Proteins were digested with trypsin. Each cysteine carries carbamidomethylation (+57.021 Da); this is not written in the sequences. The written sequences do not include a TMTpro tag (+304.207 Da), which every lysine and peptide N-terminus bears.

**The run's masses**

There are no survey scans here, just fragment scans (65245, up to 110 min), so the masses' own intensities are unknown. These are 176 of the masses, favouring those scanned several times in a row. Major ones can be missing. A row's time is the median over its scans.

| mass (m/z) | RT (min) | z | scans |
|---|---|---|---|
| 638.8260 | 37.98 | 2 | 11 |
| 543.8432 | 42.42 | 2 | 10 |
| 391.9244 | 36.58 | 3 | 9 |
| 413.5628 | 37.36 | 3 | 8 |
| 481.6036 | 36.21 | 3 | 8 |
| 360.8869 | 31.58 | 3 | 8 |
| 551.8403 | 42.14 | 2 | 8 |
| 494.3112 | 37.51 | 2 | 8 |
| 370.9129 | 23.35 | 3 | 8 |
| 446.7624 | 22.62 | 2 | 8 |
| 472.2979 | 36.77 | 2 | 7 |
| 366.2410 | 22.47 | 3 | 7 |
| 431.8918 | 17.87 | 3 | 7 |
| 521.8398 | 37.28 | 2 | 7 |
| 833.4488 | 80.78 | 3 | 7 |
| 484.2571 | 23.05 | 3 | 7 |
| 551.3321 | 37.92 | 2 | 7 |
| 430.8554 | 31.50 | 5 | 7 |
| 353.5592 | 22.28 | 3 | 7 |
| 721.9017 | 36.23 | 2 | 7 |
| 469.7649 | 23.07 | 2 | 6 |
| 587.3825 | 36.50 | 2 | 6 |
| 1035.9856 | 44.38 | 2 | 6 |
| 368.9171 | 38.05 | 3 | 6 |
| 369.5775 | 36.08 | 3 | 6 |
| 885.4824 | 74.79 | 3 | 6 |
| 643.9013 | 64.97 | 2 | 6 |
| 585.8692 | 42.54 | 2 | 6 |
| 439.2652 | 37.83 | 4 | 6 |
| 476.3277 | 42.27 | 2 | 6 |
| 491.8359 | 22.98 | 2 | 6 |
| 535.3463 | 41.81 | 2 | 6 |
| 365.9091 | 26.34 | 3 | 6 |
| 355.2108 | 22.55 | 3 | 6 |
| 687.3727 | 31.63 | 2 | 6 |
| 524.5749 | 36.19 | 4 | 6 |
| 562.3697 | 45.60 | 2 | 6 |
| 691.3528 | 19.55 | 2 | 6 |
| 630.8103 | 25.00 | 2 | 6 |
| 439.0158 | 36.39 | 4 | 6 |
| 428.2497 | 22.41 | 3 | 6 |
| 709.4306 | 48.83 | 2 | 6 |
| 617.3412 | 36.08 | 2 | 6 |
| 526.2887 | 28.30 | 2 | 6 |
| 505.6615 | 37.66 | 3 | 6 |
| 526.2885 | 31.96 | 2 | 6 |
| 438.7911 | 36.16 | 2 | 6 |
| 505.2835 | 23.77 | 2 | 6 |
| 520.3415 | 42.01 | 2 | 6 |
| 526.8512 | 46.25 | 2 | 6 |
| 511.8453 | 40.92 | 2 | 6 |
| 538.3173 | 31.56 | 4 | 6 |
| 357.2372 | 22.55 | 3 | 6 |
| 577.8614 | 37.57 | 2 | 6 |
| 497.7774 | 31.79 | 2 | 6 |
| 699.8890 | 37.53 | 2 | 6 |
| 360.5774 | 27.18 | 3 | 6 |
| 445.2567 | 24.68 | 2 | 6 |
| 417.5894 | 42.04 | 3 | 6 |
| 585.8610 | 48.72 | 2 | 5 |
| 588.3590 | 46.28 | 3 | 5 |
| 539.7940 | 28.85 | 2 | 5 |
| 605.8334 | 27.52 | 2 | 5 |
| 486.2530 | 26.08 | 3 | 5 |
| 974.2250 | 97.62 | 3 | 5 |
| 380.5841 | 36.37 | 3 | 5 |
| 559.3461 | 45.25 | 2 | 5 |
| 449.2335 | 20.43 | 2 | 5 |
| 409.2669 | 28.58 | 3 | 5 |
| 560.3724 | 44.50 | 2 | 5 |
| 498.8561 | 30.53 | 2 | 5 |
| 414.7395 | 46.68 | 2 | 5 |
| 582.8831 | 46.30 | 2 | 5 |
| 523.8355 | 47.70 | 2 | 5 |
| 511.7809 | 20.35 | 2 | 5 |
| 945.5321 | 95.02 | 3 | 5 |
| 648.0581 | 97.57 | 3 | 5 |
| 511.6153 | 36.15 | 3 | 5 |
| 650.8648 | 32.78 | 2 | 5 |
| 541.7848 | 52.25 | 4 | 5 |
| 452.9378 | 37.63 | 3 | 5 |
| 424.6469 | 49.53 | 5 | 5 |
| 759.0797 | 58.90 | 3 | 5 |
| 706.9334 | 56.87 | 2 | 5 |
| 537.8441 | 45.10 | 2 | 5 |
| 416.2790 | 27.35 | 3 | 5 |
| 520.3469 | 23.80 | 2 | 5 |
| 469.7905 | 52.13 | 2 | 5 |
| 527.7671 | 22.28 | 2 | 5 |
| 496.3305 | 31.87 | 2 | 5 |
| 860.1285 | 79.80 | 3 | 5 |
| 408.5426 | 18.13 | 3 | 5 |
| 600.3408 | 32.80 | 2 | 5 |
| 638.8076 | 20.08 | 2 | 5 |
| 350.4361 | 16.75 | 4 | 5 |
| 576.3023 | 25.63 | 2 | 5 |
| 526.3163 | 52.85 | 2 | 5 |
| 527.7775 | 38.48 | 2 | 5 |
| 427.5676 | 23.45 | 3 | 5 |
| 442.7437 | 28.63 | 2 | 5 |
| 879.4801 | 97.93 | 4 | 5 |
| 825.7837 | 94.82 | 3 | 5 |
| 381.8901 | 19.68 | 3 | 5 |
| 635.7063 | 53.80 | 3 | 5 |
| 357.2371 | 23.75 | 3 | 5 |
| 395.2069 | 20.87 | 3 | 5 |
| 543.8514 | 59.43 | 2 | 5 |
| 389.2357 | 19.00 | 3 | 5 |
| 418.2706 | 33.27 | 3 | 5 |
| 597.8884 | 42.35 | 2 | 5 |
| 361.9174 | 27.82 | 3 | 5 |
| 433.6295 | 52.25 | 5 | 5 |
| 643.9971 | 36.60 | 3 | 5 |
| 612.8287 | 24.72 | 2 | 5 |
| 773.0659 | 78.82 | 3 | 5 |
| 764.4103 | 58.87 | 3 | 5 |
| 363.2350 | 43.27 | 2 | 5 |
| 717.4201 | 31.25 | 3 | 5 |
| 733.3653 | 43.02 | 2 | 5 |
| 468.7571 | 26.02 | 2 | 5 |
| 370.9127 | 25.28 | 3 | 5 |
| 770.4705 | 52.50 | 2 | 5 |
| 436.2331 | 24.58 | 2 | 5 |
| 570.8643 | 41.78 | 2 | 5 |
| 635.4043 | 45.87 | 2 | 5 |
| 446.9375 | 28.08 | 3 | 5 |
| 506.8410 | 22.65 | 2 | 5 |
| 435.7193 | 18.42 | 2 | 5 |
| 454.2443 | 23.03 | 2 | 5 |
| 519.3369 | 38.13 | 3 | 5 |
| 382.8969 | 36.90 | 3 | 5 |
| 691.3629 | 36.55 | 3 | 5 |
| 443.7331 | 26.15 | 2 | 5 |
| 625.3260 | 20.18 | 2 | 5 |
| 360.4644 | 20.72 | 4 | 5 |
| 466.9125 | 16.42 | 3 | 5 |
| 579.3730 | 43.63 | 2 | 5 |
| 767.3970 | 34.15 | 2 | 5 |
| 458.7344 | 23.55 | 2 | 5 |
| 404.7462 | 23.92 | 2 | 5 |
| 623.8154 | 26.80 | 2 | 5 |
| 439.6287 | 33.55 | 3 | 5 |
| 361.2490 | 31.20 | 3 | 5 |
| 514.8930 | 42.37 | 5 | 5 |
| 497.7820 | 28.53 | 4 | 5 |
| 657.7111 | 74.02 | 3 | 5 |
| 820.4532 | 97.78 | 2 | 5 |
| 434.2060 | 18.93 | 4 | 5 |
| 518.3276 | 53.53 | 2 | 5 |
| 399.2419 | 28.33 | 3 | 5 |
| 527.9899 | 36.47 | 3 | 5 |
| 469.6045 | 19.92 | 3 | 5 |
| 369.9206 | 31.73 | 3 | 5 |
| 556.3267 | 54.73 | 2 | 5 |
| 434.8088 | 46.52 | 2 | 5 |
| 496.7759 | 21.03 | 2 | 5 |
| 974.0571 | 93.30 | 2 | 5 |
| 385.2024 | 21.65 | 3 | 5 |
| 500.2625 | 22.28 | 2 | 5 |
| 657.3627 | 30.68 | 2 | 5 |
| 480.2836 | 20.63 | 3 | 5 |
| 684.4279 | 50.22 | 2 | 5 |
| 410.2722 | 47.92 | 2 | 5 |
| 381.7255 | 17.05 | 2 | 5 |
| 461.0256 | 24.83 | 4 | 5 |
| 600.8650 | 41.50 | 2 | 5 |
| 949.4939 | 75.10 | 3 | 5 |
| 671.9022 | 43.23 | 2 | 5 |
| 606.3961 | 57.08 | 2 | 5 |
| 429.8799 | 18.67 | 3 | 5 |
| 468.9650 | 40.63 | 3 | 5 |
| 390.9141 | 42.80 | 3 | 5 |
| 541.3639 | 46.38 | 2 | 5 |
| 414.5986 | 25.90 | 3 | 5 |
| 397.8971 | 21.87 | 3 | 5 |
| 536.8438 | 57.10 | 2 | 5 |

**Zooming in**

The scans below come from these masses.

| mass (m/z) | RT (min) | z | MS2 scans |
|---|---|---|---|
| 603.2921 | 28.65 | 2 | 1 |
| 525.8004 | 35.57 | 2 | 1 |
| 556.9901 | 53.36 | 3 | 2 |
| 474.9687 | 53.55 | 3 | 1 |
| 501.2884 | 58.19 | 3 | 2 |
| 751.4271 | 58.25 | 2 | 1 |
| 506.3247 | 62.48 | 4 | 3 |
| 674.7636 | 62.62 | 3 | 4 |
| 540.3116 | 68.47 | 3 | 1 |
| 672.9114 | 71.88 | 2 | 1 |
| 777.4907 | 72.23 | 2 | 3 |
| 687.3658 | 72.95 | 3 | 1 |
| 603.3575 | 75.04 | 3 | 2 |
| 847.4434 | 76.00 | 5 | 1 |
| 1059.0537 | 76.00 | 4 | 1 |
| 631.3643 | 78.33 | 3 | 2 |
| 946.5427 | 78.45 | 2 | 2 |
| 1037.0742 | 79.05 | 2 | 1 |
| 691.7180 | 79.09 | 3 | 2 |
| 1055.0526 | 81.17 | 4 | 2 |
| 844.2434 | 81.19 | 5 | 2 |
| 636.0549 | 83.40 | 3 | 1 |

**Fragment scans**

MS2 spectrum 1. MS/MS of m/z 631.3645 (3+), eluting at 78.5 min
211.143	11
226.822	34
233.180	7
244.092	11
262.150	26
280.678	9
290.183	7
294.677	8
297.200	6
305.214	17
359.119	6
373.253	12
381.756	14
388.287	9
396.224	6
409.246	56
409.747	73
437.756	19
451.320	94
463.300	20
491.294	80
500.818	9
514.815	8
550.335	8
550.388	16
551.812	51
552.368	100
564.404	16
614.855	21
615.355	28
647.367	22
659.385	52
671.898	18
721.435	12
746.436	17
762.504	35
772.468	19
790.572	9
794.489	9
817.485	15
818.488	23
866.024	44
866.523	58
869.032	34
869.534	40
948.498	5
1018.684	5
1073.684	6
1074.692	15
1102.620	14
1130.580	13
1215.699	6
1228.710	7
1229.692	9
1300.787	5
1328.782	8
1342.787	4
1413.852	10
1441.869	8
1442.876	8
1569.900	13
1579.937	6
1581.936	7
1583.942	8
Interpreted peaks:
y1 451.320
y2 552.368
y4 762.504
y4 2+ 381.756
b1 491.294
b3 659.385
b4 772.468
b7 1130.580
y7-H2O 2+ 551.812
y8-H2O 1215.699
a1 463.300
int NED 359.119
int PALN 396.224
tag ion 305.214
Plausible peptides: {"WPALNEDPITK": "99%"}

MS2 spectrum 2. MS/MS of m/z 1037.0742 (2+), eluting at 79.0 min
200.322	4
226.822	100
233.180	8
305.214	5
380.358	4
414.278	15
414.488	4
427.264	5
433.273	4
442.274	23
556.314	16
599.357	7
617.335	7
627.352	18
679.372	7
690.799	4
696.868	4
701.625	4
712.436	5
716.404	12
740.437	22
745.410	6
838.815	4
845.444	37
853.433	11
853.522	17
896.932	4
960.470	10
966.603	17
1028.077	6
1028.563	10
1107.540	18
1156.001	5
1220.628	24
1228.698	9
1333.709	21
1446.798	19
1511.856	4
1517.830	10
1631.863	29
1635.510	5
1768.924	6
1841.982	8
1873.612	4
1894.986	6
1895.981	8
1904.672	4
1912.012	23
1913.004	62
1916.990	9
Interpreted peaks:
y6 617.335
y7 716.404
y8 845.444
y9 960.470
y10 1107.540
y11 1220.628
y12 1333.709
y13 1446.798
y14 1517.830
y15 1631.863
b1 442.274
b2 556.314
b3 627.352
b4 740.437
b5 853.522
b6 966.603
b8 1228.698
b9 2+ 679.372
a1 414.278
a3 599.357
a4 712.436
p-H2O 2+ 1028.077
p-NH3 2+ 1028.563
tag ion 305.214
Plausible peptides: {"HNALLIFDEVQTGVGR": "99%"}

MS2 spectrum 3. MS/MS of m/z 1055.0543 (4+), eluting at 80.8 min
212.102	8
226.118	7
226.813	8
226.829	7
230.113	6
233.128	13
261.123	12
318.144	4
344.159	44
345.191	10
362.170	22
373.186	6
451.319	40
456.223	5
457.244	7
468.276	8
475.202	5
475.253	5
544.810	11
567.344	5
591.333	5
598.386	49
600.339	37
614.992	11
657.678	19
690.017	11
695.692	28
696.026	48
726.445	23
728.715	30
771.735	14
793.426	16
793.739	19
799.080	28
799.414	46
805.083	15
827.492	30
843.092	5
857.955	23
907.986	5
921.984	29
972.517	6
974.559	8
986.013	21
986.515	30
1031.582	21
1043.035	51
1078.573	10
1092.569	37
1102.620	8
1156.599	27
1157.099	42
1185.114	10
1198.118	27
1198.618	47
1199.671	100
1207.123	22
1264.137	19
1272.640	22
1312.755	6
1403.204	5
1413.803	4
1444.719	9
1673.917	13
Interpreted peaks:
y1 451.319
y2 598.386
y3 726.445
y4 827.492
y5 974.559
y6 1031.582
y7 1102.620
y8 1199.671
y8 2+ 600.339
y9 1312.755
y10 1413.803
y12 1673.917
b1 468.276
b2 567.344
b6 2+ 544.810
b12 2+ 857.955
b13 2+ 921.984
b13 3+ 614.992
b14 2+ 986.013
b14 3+ 657.678
b15 2+ 1043.035
b15 3+ 695.692
b16 2+ 1092.569
b16 3+ 728.715
b17 2+ 1156.599
b18 2+ 1207.123
b18 3+ 805.083
b19 2+ 1272.640
y8-H2O 2+ 591.333
b18-H2O 2+ 1198.118
b18-NH3 2+ 1198.618
b19-NH3 2+ 1264.137
b22-NH3 2+ 1444.719
int QT-H2O 212.102
int PAG 226.118
int QT 230.113
int PY-CO 233.128
int PY 261.123
int PYT-H2O 344.159
int PYT 362.170
int PAGF 373.186
int PYTL 475.253
b15 3+ isotope 696.026
b14 2+ isotope 986.515
b17 2+ isotope 1157.099
Plausible peptides: {"YVEVHRPLSAEEQQNVQTMPYTLPAGFTQFK": "99%"}

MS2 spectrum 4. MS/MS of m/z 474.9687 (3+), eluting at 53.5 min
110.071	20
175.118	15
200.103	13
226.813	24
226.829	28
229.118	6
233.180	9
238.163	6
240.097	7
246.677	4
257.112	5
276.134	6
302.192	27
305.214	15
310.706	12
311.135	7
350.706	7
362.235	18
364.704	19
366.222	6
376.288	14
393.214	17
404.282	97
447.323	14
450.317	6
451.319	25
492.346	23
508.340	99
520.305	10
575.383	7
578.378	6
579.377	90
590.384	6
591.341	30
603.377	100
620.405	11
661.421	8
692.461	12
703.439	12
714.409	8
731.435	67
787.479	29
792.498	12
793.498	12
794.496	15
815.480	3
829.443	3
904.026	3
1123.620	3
Interpreted peaks:
y1 451.319
y2 508.340
y3 579.377
y4 692.461
b1 404.282
b3 603.377
b4 731.435
b4-NH3 714.409
a1 376.288
a2 447.323
a3 575.383
a4 703.439
int AQ 200.103
tag ion 305.214
Plausible peptides: {"VAQQLAGK": "99%"}

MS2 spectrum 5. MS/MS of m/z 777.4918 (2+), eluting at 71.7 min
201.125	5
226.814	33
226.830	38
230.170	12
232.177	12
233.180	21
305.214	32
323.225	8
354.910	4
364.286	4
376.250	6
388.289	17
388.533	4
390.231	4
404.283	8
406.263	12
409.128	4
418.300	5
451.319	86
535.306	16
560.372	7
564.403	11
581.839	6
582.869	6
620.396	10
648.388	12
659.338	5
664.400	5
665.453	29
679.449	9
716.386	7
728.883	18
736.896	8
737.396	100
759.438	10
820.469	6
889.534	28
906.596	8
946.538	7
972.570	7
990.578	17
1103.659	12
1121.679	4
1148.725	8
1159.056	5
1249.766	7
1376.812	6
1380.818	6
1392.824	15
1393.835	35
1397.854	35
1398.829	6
Interpreted peaks:
y1 451.319
y2 564.403
y3 665.453
y5 906.596
y7 1148.725
b1 406.263
b2 535.306
b3 648.388
b5 889.534
b6 990.578
b7 1103.659
b6-H2O 972.570
a3 620.396
tag ion 305.214
Plausible peptides: {"TELQITLK": "99%"}

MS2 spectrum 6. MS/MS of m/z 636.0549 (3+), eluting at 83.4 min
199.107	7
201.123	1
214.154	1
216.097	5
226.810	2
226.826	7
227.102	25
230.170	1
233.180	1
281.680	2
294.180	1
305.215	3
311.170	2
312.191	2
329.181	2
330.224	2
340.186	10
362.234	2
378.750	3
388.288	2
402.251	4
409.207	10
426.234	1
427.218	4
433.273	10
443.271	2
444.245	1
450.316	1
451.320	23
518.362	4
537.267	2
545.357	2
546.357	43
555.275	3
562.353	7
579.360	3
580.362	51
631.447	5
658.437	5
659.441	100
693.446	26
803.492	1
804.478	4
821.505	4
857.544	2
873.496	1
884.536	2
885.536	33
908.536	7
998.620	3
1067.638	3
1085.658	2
Interpreted peaks:
y1 451.320
y2 580.362
y3 693.446
y4 821.505
y5 908.536
b1 362.234
b2 433.273
b3 546.357
b4 659.441
b6 885.536
b7 998.620
b8 1085.658
y2-H2O 562.353
y2-H2O 2+ 281.680
y4-H2O 803.492
y4-NH3 804.478
y4-H2O 2+ 402.251
b8-H2O 1067.638
a3 518.362
a4 631.447
a6 857.544
int PE-CO 199.107
int LS 201.123
int SQ 216.097
int PE 227.102
int LSQ-H2O 311.170
int LSQ 329.181
int LPE 340.186
int PELS 427.218
int PELSQ 555.275
tag ion 305.215
Plausible peptides: {"GALLPELSQIEK": "99%"}

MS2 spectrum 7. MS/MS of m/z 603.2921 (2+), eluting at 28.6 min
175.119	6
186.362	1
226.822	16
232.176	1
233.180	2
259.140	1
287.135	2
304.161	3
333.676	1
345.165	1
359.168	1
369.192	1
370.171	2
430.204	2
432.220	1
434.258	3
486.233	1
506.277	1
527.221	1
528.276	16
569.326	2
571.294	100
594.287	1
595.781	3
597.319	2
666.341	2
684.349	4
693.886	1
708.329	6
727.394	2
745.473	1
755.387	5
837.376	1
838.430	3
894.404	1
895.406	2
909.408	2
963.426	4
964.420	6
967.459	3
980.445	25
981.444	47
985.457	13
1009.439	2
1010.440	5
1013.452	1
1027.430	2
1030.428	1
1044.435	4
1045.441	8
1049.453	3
Interpreted peaks:
y1 175.119
y2 304.161
b1 434.258
b2 597.319
b3 684.349
b4 755.387
y2-NH3 287.135
y6-CH4SO 708.329
b3-H2O 666.341
b5-CH4SO 838.430
b6-H2O 1013.452
a2 569.326
a4 727.394
p-CH4SO 2+ 571.294
p-H2O 2+ 594.287
Plausible peptides: {"EYSAM(ox)ER": "90%"}

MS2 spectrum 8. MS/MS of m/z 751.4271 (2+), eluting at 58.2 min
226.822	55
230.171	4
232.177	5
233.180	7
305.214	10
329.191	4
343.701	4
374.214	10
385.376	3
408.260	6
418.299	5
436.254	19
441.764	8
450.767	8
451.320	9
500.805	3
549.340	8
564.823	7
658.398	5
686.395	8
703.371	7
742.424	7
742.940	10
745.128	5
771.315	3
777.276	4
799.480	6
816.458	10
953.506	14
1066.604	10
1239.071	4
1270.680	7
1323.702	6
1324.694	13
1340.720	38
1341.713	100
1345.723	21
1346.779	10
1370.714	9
Interpreted peaks:
y3 374.214
y6 703.371
y7 816.458
y8 953.506
y9 1066.604
b1 436.254
b2 549.340
b3 686.395
b4 799.480
b5 2+ 450.767
b7 2+ 564.823
b5-H2O 2+ 441.764
a1 408.260
a3 658.398
p-H2O 2+ 742.424
tag ion 305.214
Plausible peptides: {"MLHLTVEQAR": "99%"}

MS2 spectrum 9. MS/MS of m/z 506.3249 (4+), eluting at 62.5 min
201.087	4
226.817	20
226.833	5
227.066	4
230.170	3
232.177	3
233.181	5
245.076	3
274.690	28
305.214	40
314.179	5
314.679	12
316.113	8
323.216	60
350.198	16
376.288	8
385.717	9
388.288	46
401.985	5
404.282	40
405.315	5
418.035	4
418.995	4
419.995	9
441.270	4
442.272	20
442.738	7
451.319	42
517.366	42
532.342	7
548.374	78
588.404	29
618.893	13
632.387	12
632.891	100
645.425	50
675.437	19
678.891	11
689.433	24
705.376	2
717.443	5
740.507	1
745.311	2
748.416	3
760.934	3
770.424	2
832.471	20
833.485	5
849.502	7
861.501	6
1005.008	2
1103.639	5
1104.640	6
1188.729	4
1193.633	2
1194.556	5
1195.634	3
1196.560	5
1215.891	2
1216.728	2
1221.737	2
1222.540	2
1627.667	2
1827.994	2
Interpreted peaks:
y1 451.319
y2 548.374
y2 2+ 274.690
y3 645.425
y3 2+ 323.216
b1 404.282
b2 517.366
b3 588.404
b4 717.443
b5 832.471
b6 2+ 632.891
b7 2+ 689.433
a1 376.288
int AE 201.087
int ED-H2O 227.066
int ED 245.076
int AED 316.113
int AEDK 748.416
tag ion 305.214
Plausible peptides: {"VIAEDKLPPK": "99%"}

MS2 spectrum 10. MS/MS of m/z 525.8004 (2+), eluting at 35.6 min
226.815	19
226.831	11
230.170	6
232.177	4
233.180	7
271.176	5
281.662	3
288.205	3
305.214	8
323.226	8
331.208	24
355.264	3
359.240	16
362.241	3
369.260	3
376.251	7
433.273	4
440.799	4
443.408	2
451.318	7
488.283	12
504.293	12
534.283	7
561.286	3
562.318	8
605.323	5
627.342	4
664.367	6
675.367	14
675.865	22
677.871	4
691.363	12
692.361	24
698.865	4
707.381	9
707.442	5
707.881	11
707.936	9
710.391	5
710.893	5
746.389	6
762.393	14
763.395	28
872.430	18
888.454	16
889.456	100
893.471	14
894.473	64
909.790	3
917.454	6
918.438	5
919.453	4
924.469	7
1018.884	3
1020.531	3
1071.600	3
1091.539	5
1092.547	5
Interpreted peaks:
y2 288.205
y3 359.240
y4 488.283
b1 362.241
b2 433.273
b3 562.318
b4 691.363
b5 762.393
y2-NH3 271.176
tag ion 305.214
b4 isotope 692.361
b5 isotope 763.395
Plausible peptides: {"GAEEALR isolated at M+1": "45%", "something unlisted": "55%"}

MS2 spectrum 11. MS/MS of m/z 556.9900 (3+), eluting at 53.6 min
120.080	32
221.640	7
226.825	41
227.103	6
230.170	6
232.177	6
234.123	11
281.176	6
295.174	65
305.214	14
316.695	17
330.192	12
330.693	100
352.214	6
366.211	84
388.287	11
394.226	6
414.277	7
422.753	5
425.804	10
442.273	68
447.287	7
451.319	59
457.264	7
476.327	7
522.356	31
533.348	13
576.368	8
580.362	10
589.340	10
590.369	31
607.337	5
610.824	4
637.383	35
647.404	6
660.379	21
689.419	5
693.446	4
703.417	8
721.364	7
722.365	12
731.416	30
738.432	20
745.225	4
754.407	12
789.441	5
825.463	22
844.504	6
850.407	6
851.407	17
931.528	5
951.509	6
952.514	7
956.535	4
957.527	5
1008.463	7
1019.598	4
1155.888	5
Interpreted peaks:
y1 451.319
y2 522.356
y3 637.383
y4 738.432
y5 825.463
b1 442.273
b1 2+ 221.640
b2 589.340
b2 2+ 295.174
b3 660.379
b3 2+ 330.693
b4 731.416
b4 2+ 366.211
b5 844.504
b5 2+ 422.753
b6 931.528
b6-H2O 2+ 457.264
a1 414.277
a4 703.417
immonium F 120.080
tag ion 305.214
Plausible peptides: {"HFAALSTN(deam)AK": "99%"}

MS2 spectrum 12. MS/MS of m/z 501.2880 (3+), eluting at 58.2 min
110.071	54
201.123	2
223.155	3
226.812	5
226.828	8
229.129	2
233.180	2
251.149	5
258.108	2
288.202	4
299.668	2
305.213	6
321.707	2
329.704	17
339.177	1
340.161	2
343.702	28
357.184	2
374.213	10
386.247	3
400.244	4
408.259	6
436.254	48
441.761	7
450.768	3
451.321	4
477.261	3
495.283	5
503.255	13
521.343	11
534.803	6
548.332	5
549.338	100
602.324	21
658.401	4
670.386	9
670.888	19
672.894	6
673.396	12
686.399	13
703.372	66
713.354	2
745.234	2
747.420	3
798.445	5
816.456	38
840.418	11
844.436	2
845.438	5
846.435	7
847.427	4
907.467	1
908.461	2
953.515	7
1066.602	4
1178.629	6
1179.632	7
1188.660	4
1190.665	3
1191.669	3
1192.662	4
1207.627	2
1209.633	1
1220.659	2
The same neutral mass as scan 8, at another charge and at about the same time. The peaks in common include that scan's b2, b3, b5 2+, y3, y6, y7, y8 and y9.
Interpreted peaks:
y3 374.213
y4 503.255
y5 602.324
y6 703.372
y7 816.456
y8 953.515
y8 2+ 477.261
y9 1066.602
b1 436.254
b2 549.338
b3 686.399
b3 2+ 343.702
b4 2+ 400.244
b5 2+ 450.768
y2-NH3 229.129
y3-NH3 357.184
y7-H2O 798.445
b5-H2O 2+ 441.761
a1 408.259
a2 521.343
a3 658.401
p-H2O 3+ 495.283
int TV 201.123
int LH-CO 223.155
int LH 251.149
int EQ 258.108
immonium H 110.071
tag ion 305.213
Plausible peptides: {"MLHLTVEQAR": "99%"}

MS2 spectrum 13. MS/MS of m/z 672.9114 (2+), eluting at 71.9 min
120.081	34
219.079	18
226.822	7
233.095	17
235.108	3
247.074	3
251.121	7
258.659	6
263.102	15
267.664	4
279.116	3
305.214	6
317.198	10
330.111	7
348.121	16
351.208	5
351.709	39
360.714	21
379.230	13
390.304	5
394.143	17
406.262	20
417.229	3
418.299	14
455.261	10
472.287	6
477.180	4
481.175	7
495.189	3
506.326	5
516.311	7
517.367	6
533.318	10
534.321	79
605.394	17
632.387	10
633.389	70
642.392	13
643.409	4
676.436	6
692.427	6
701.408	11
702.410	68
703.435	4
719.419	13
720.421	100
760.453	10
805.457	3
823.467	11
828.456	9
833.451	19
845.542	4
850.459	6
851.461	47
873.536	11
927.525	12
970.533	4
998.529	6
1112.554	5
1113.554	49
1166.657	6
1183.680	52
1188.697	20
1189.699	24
Interpreted peaks:
y4 472.287
y6 642.392
y8 828.456
y9 927.525
b1 418.299
b2 517.367
b4 703.435
b5 760.453
b6 873.536
y4-NH3 455.261
a1 390.304
a6 845.542
tag ion 305.214
Plausible peptides: {"LVGEGLPSLR": "90%"}

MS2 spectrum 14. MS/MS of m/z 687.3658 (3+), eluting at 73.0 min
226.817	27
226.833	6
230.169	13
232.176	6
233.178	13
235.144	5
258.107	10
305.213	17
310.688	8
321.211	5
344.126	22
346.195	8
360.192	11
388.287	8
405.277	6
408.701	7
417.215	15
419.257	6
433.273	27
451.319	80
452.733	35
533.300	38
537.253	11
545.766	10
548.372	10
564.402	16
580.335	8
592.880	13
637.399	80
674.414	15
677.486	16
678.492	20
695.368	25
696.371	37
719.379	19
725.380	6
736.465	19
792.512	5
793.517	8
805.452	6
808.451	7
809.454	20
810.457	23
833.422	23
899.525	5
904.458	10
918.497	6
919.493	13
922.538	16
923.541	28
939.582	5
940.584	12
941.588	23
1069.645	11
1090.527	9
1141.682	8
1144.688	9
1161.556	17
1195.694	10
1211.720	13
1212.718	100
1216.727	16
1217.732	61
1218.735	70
Interpreted peaks:
y1 451.319
y2 637.399
y3 736.465
y4 899.525
b1 419.257
b2 533.300
b3 719.379
b4 833.422
b5 904.458
b7 1090.527
b8 1161.556
y2-NH3 2+ 310.688
int AEG 258.107
tag ion 305.213
Plausible peptides: {"NNWNAEGAYVWK": "99%"}

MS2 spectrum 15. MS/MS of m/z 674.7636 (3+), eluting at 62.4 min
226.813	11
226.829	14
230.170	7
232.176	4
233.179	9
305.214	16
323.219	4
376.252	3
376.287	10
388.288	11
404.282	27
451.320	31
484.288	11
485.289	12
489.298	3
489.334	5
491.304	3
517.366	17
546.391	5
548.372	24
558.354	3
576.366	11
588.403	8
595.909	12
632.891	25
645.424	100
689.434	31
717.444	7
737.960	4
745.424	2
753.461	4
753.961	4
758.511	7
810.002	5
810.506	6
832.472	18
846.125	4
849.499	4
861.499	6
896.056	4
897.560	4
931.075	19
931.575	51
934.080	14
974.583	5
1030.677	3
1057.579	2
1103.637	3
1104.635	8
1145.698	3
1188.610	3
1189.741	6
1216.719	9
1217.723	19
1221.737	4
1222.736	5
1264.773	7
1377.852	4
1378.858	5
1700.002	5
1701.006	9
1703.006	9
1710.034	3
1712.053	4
Same neutral mass as scan 9, in a different charge state and at about the same time. Shared peaks include that scan's b4, b5, b6 2+, b7 2+, y1, y2, y3 and y3 2+.
Interpreted peaks:
y1 451.320
y2 548.372
y3 645.424
y3 2+ 323.219
y4 758.511
y5 2+ 595.909
y8 2+ 753.461
y9 2+ 810.002
b1 404.282
b2 517.366
b3 588.403
b4 717.444
b5 832.472
b6 1264.773
b6 2+ 632.891
b7 1377.852
b7 2+ 689.434
b8 2+ 737.960
a1 376.287
int KL 546.391
tag ion 305.214
y8 2+ isotope 753.961
y9 2+ isotope 810.506
b7 isotope 1378.858
Plausible peptides: {"VIAEDKLPPK": "99%"}

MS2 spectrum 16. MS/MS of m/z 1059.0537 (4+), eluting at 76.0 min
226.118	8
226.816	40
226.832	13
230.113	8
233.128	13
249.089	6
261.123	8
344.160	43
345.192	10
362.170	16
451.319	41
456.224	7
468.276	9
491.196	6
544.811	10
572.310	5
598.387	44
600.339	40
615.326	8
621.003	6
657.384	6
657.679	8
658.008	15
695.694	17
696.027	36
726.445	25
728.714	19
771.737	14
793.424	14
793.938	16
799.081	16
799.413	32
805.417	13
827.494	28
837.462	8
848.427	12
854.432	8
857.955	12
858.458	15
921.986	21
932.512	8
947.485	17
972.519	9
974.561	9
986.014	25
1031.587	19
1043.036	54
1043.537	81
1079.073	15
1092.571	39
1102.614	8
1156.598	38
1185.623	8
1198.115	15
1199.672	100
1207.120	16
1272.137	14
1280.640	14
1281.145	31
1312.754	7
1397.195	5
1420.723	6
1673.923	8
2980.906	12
Compared with scan 3, the neutral mass is about 16.00 Da heavier. Shared peaks include that scan's y4, y5, y6, y7, y8, y8 2+, y9 and y12. Moved by the same mass, divided by the ion's charge: that scan's b19 2+ to 1280.640.
Interpreted peaks:
y1 451.319
y2 598.387
y3 726.445
y4 827.494
y5 974.561
y6 1031.587
y7 1102.614
y8 1199.672
y8 2+ 600.339
y9 1312.754
y12 1673.923
y12 2+ 837.462
b1 468.276
b5 932.512
b6 2+ 544.811
b12 2+ 857.955
b12 3+ 572.310
b13 2+ 921.986
b14 2+ 986.014
b14 3+ 657.679
b15 2+ 1043.036
b15 3+ 695.694
b16 2+ 1092.571
b16 3+ 728.714
b17 2+ 1156.598
b18 2+ 1207.120
b19 2+ 1280.640
b18-H2O 2+ 1198.115
b19-NH3 2+ 1272.137
int PAG 226.118
int QT 230.113
int PY-CO 233.128
int TM(ox) 249.089
int PY 261.123
int PYT-H2O 344.160
int PYT 362.170
b14 3+ isotope 658.008
b15 3+ isotope 696.027
b12 2+ isotope 858.458
b15 2+ isotope 1043.537
b19 2+ isotope 1281.145
Plausible peptides: {"YVEVHRPLSAEEQQNVQTM(ox)PYTLPAGFTQFK": "99%"}

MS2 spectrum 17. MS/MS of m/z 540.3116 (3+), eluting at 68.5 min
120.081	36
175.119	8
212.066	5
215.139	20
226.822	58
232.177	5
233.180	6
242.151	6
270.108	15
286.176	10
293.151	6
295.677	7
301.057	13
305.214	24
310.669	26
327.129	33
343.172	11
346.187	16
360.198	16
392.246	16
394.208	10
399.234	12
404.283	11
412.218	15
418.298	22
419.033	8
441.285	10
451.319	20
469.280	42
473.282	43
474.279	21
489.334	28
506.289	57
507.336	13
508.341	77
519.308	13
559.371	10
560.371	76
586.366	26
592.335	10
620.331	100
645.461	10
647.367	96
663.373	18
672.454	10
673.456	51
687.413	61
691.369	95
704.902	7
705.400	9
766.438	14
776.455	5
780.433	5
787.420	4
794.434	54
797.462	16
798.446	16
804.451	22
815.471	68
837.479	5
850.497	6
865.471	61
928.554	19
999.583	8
Interpreted peaks:
y1 175.119
y3 360.198
y4 473.282
y5 586.366
y6 687.413
y7 815.471
y8 928.554
y9 999.583
b1 392.246
b2 506.289
b3 620.331
b4 691.369
b5 804.451
y3-NH3 343.172
y7-H2O 797.462
y7-NH3 798.446
y7-H2O 2+ 399.234
b5-NH3 787.420
a3 592.335
a4 663.373
a5 776.455
tag ion 305.214
Plausible peptides: {"SNNALQTIINAR": "99%"}

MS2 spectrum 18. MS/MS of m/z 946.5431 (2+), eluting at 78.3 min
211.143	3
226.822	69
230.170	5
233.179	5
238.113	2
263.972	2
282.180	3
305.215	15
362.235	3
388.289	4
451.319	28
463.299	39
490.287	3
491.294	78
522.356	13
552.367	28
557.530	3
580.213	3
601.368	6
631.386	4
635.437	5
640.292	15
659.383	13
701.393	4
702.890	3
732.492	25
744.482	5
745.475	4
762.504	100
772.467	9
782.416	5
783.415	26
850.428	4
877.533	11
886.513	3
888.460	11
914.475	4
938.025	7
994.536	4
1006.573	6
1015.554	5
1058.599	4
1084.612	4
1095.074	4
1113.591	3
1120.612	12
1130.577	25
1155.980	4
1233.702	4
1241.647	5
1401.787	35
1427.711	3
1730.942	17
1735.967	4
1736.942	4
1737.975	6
The same neutral mass as scan 1, in a different charge state and at about the same time. The peaks in common include scan 1's b1, b3, b4, b7, y1, y2 and y4.
Interpreted peaks:
y1 451.319
y2 552.367
y4 762.504
y5 877.533
y6 1006.573
y7 1120.612
y8 1233.702
y10 1401.787
y10 2+ 701.393
b1 491.294
b3 659.383
b4 772.467
b5 886.513
b6 1015.554
b7 1130.577
y4-NH3 745.475
a1 463.299
a3 631.386
p-NH3 2+ 938.025
int PI 211.143
int PAL 282.180
int PALNED 640.292
tag ion 305.215
Plausible peptides: {"WPALNEDPITK": "99%"}

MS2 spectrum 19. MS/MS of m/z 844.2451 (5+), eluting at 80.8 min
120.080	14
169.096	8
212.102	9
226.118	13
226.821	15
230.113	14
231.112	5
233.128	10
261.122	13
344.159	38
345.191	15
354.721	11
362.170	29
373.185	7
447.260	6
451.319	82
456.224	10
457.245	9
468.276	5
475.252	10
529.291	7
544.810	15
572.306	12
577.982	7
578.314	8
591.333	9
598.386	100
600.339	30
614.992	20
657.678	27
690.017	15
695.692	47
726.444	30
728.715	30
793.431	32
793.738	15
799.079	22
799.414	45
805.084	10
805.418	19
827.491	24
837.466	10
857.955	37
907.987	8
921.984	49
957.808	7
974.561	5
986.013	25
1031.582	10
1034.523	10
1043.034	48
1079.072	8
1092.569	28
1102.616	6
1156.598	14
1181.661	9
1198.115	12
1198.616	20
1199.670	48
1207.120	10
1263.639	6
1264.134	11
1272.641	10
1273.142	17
The same neutral mass as scan 3, in a different charge state and at about the same time. Shared peaks include scan 3's y2, y3, y4, y5, y6, y7, y8 and y8 2+.
Interpreted peaks:
y1 451.319
y2 598.386
y3 726.444
y4 827.491
y5 974.561
y6 1031.582
y7 1102.616
y8 1199.670
y8 2+ 600.339
y12 2+ 837.466
b1 468.276
b6 2+ 544.810
b11 2+ 793.431
b11 3+ 529.291
b12 2+ 857.955
b12 3+ 572.306
b13 2+ 921.984
b13 3+ 614.992
b14 2+ 986.013
b14 3+ 657.678
b15 2+ 1043.034
b15 3+ 695.692
b16 2+ 1092.569
b16 3+ 728.715
b17 2+ 1156.598
b18 2+ 1207.120
b18 3+ 805.084
b19 2+ 1272.641
y8-H2O 1181.661
y8-H2O 2+ 591.333
b15-NH3 2+ 1034.523
b18-H2O 2+ 1198.115
b18-NH3 2+ 1198.616
b19-H2O 2+ 1263.639
b19-NH3 2+ 1264.134
int PA 169.096
int QT-H2O 212.102
int PAG 226.118
int QT 230.113
int PY-CO 233.128
int PY 261.122
int PYT-H2O 344.159
int PYT 362.170
int PAGF 373.185
int PYTL 475.252
immonium F 120.080
b18 3+ isotope 805.418
b19 2+ isotope 1273.142
Plausible peptides: {"YVEVHRPLSAEEQQNVQTMPYTLPAGFTQFK": "99%"}

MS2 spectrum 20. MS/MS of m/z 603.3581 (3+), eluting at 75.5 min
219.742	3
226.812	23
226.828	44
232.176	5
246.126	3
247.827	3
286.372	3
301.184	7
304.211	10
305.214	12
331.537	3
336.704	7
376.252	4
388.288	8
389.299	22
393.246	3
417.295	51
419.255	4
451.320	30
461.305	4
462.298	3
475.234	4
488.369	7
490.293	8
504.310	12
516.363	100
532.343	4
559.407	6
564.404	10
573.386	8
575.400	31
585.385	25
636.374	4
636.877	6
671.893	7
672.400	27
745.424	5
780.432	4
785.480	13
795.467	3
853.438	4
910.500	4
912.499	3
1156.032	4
Interpreted peaks:
y1 451.320
y2 564.404
y4 795.467
y5 910.500
b1 376.252
b3 504.310
b5 672.400
b6 785.480
tag ion 305.214
Plausible peptides: {"AAGPALLDACLK": "99%"}

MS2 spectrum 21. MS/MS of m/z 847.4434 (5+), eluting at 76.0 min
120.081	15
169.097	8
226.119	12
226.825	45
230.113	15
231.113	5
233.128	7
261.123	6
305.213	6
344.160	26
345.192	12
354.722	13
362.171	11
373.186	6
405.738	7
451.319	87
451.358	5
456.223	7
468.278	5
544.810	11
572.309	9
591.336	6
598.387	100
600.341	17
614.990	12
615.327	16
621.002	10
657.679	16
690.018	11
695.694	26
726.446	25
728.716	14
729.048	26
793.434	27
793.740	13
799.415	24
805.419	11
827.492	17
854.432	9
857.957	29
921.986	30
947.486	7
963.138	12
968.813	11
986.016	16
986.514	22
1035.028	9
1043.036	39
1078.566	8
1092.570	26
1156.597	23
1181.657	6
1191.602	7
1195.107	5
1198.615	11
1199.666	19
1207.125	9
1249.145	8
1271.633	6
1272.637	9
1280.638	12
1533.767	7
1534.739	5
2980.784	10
Same neutral mass as scan 16, in a different charge state and at about the same time. Recurring here: scan 16's b18 2+, b19 2+, y1, y2, y3, y4, y8 and y8 2+.
Interpreted peaks:
y1 451.319
y2 598.387
y3 726.446
y4 827.492
y8 1199.666
y8 2+ 600.341
b1 468.278
b6 2+ 544.810
b11 2+ 793.434
b12 2+ 857.957
b12 3+ 572.309
b13 2+ 921.986
b13 3+ 614.990
b14 2+ 986.016
b14 3+ 657.679
b15 2+ 1043.036
b15 3+ 695.694
b16 2+ 1092.570
b16 3+ 728.716
b17 2+ 1156.597
b18 2+ 1207.125
b19 2+ 1280.638
y4-NH3 2+ 405.738
y8-H2O 1181.657
y8-H2O 2+ 591.336
b18-NH3 2+ 1198.615
b19-H2O 2+ 1271.633
int PA 169.097
int PAG 226.119
int QT 230.113
int PY-CO 233.128
int PY 261.123
int PYT-H2O 344.160
int PYT 362.171
int PAGF 373.186
immonium F 120.081
tag ion 305.213
b13 3+ isotope 615.327
b16 3+ isotope 729.048
b14 2+ isotope 986.514
Plausible peptides: {"YVEVHRPLSAEEQQNVQTM(ox)PYTLPAGFTQFK": "99%"}

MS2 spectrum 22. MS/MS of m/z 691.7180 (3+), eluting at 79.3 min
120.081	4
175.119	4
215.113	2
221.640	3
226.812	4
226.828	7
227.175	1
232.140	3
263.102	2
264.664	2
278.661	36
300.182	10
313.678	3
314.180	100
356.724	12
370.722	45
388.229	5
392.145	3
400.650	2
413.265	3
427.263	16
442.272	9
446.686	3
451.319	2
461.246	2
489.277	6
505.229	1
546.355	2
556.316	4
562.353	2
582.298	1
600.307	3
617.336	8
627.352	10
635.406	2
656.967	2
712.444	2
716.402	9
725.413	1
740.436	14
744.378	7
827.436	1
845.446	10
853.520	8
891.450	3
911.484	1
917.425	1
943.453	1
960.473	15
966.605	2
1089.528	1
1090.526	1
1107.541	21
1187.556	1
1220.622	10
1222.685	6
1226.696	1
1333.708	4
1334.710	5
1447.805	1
The same neutral mass as scan 2, at another charge and at about the same time. Shared peaks include that scan's b6, y6, y7, y8, y9, y10, y11 and y12.
Interpreted peaks:
y1 175.119
y2 232.140
y4 388.229
y5 489.277
y6 617.336
y7 716.402
y8 845.446
y9 960.473
y10 1107.541
y11 1220.622
y12 1333.708
b1 442.272
b1 2+ 221.640
b2 556.316
b2 2+ 278.661
b3 627.352
b3 2+ 314.180
b4 740.436
b4 2+ 370.722
b5 853.520
b5 2+ 427.263
b6 966.605
y2-NH3 215.113
y6-NH3 600.307
y8-H2O 827.436
y9-NH3 943.453
y10-H2O 1089.528
a4 712.444
int LL 227.175
int FD 263.102
int FDE 392.145
int IFDE 505.229
immonium F 120.081
y10-H2O isotope 1090.526
y12 isotope 1334.710
Plausible peptides: {"HNALLIFDEVQTGVGR": "99%"}

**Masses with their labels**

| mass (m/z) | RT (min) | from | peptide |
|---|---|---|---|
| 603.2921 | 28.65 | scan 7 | EYSAM(ox)ER |
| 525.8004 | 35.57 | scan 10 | GAEEALR isolated at M+1 (only a guess) |
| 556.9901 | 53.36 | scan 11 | HFAALSTN(deam)AK |
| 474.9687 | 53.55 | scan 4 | VAQQLAGK |
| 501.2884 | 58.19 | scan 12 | MLHLTVEQAR |
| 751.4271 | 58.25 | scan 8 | MLHLTVEQAR |
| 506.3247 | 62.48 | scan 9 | VIAEDKLPPK |
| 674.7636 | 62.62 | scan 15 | VIAEDKLPPK |
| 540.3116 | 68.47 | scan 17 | SNNALQTIINAR |
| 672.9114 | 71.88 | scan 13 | LVGEGLPSLR |
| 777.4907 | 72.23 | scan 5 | TELQITLK |
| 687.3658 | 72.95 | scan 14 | NNWNAEGAYVWK |
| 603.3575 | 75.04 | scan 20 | AAGPALLDACLK |
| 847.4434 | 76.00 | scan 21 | YVEVHRPLSAEEQQNVQTM(ox)PYTLPAGFTQFK |
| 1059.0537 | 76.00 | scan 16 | YVEVHRPLSAEEQQNVQTM(ox)PYTLPAGFTQFK |
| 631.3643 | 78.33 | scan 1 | WPALNEDPITK |
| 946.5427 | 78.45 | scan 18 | WPALNEDPITK |
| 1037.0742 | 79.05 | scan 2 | HNALLIFDEVQTGVGR |
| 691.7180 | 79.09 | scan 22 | HNALLIFDEVQTGVGR |
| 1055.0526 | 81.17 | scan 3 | YVEVHRPLSAEEQQNVQTMPYTLPAGFTQFK |
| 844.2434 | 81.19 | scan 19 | YVEVHRPLSAEEQQNVQTMPYTLPAGFTQFK |
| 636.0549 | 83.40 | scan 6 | GALLPELSQIEK |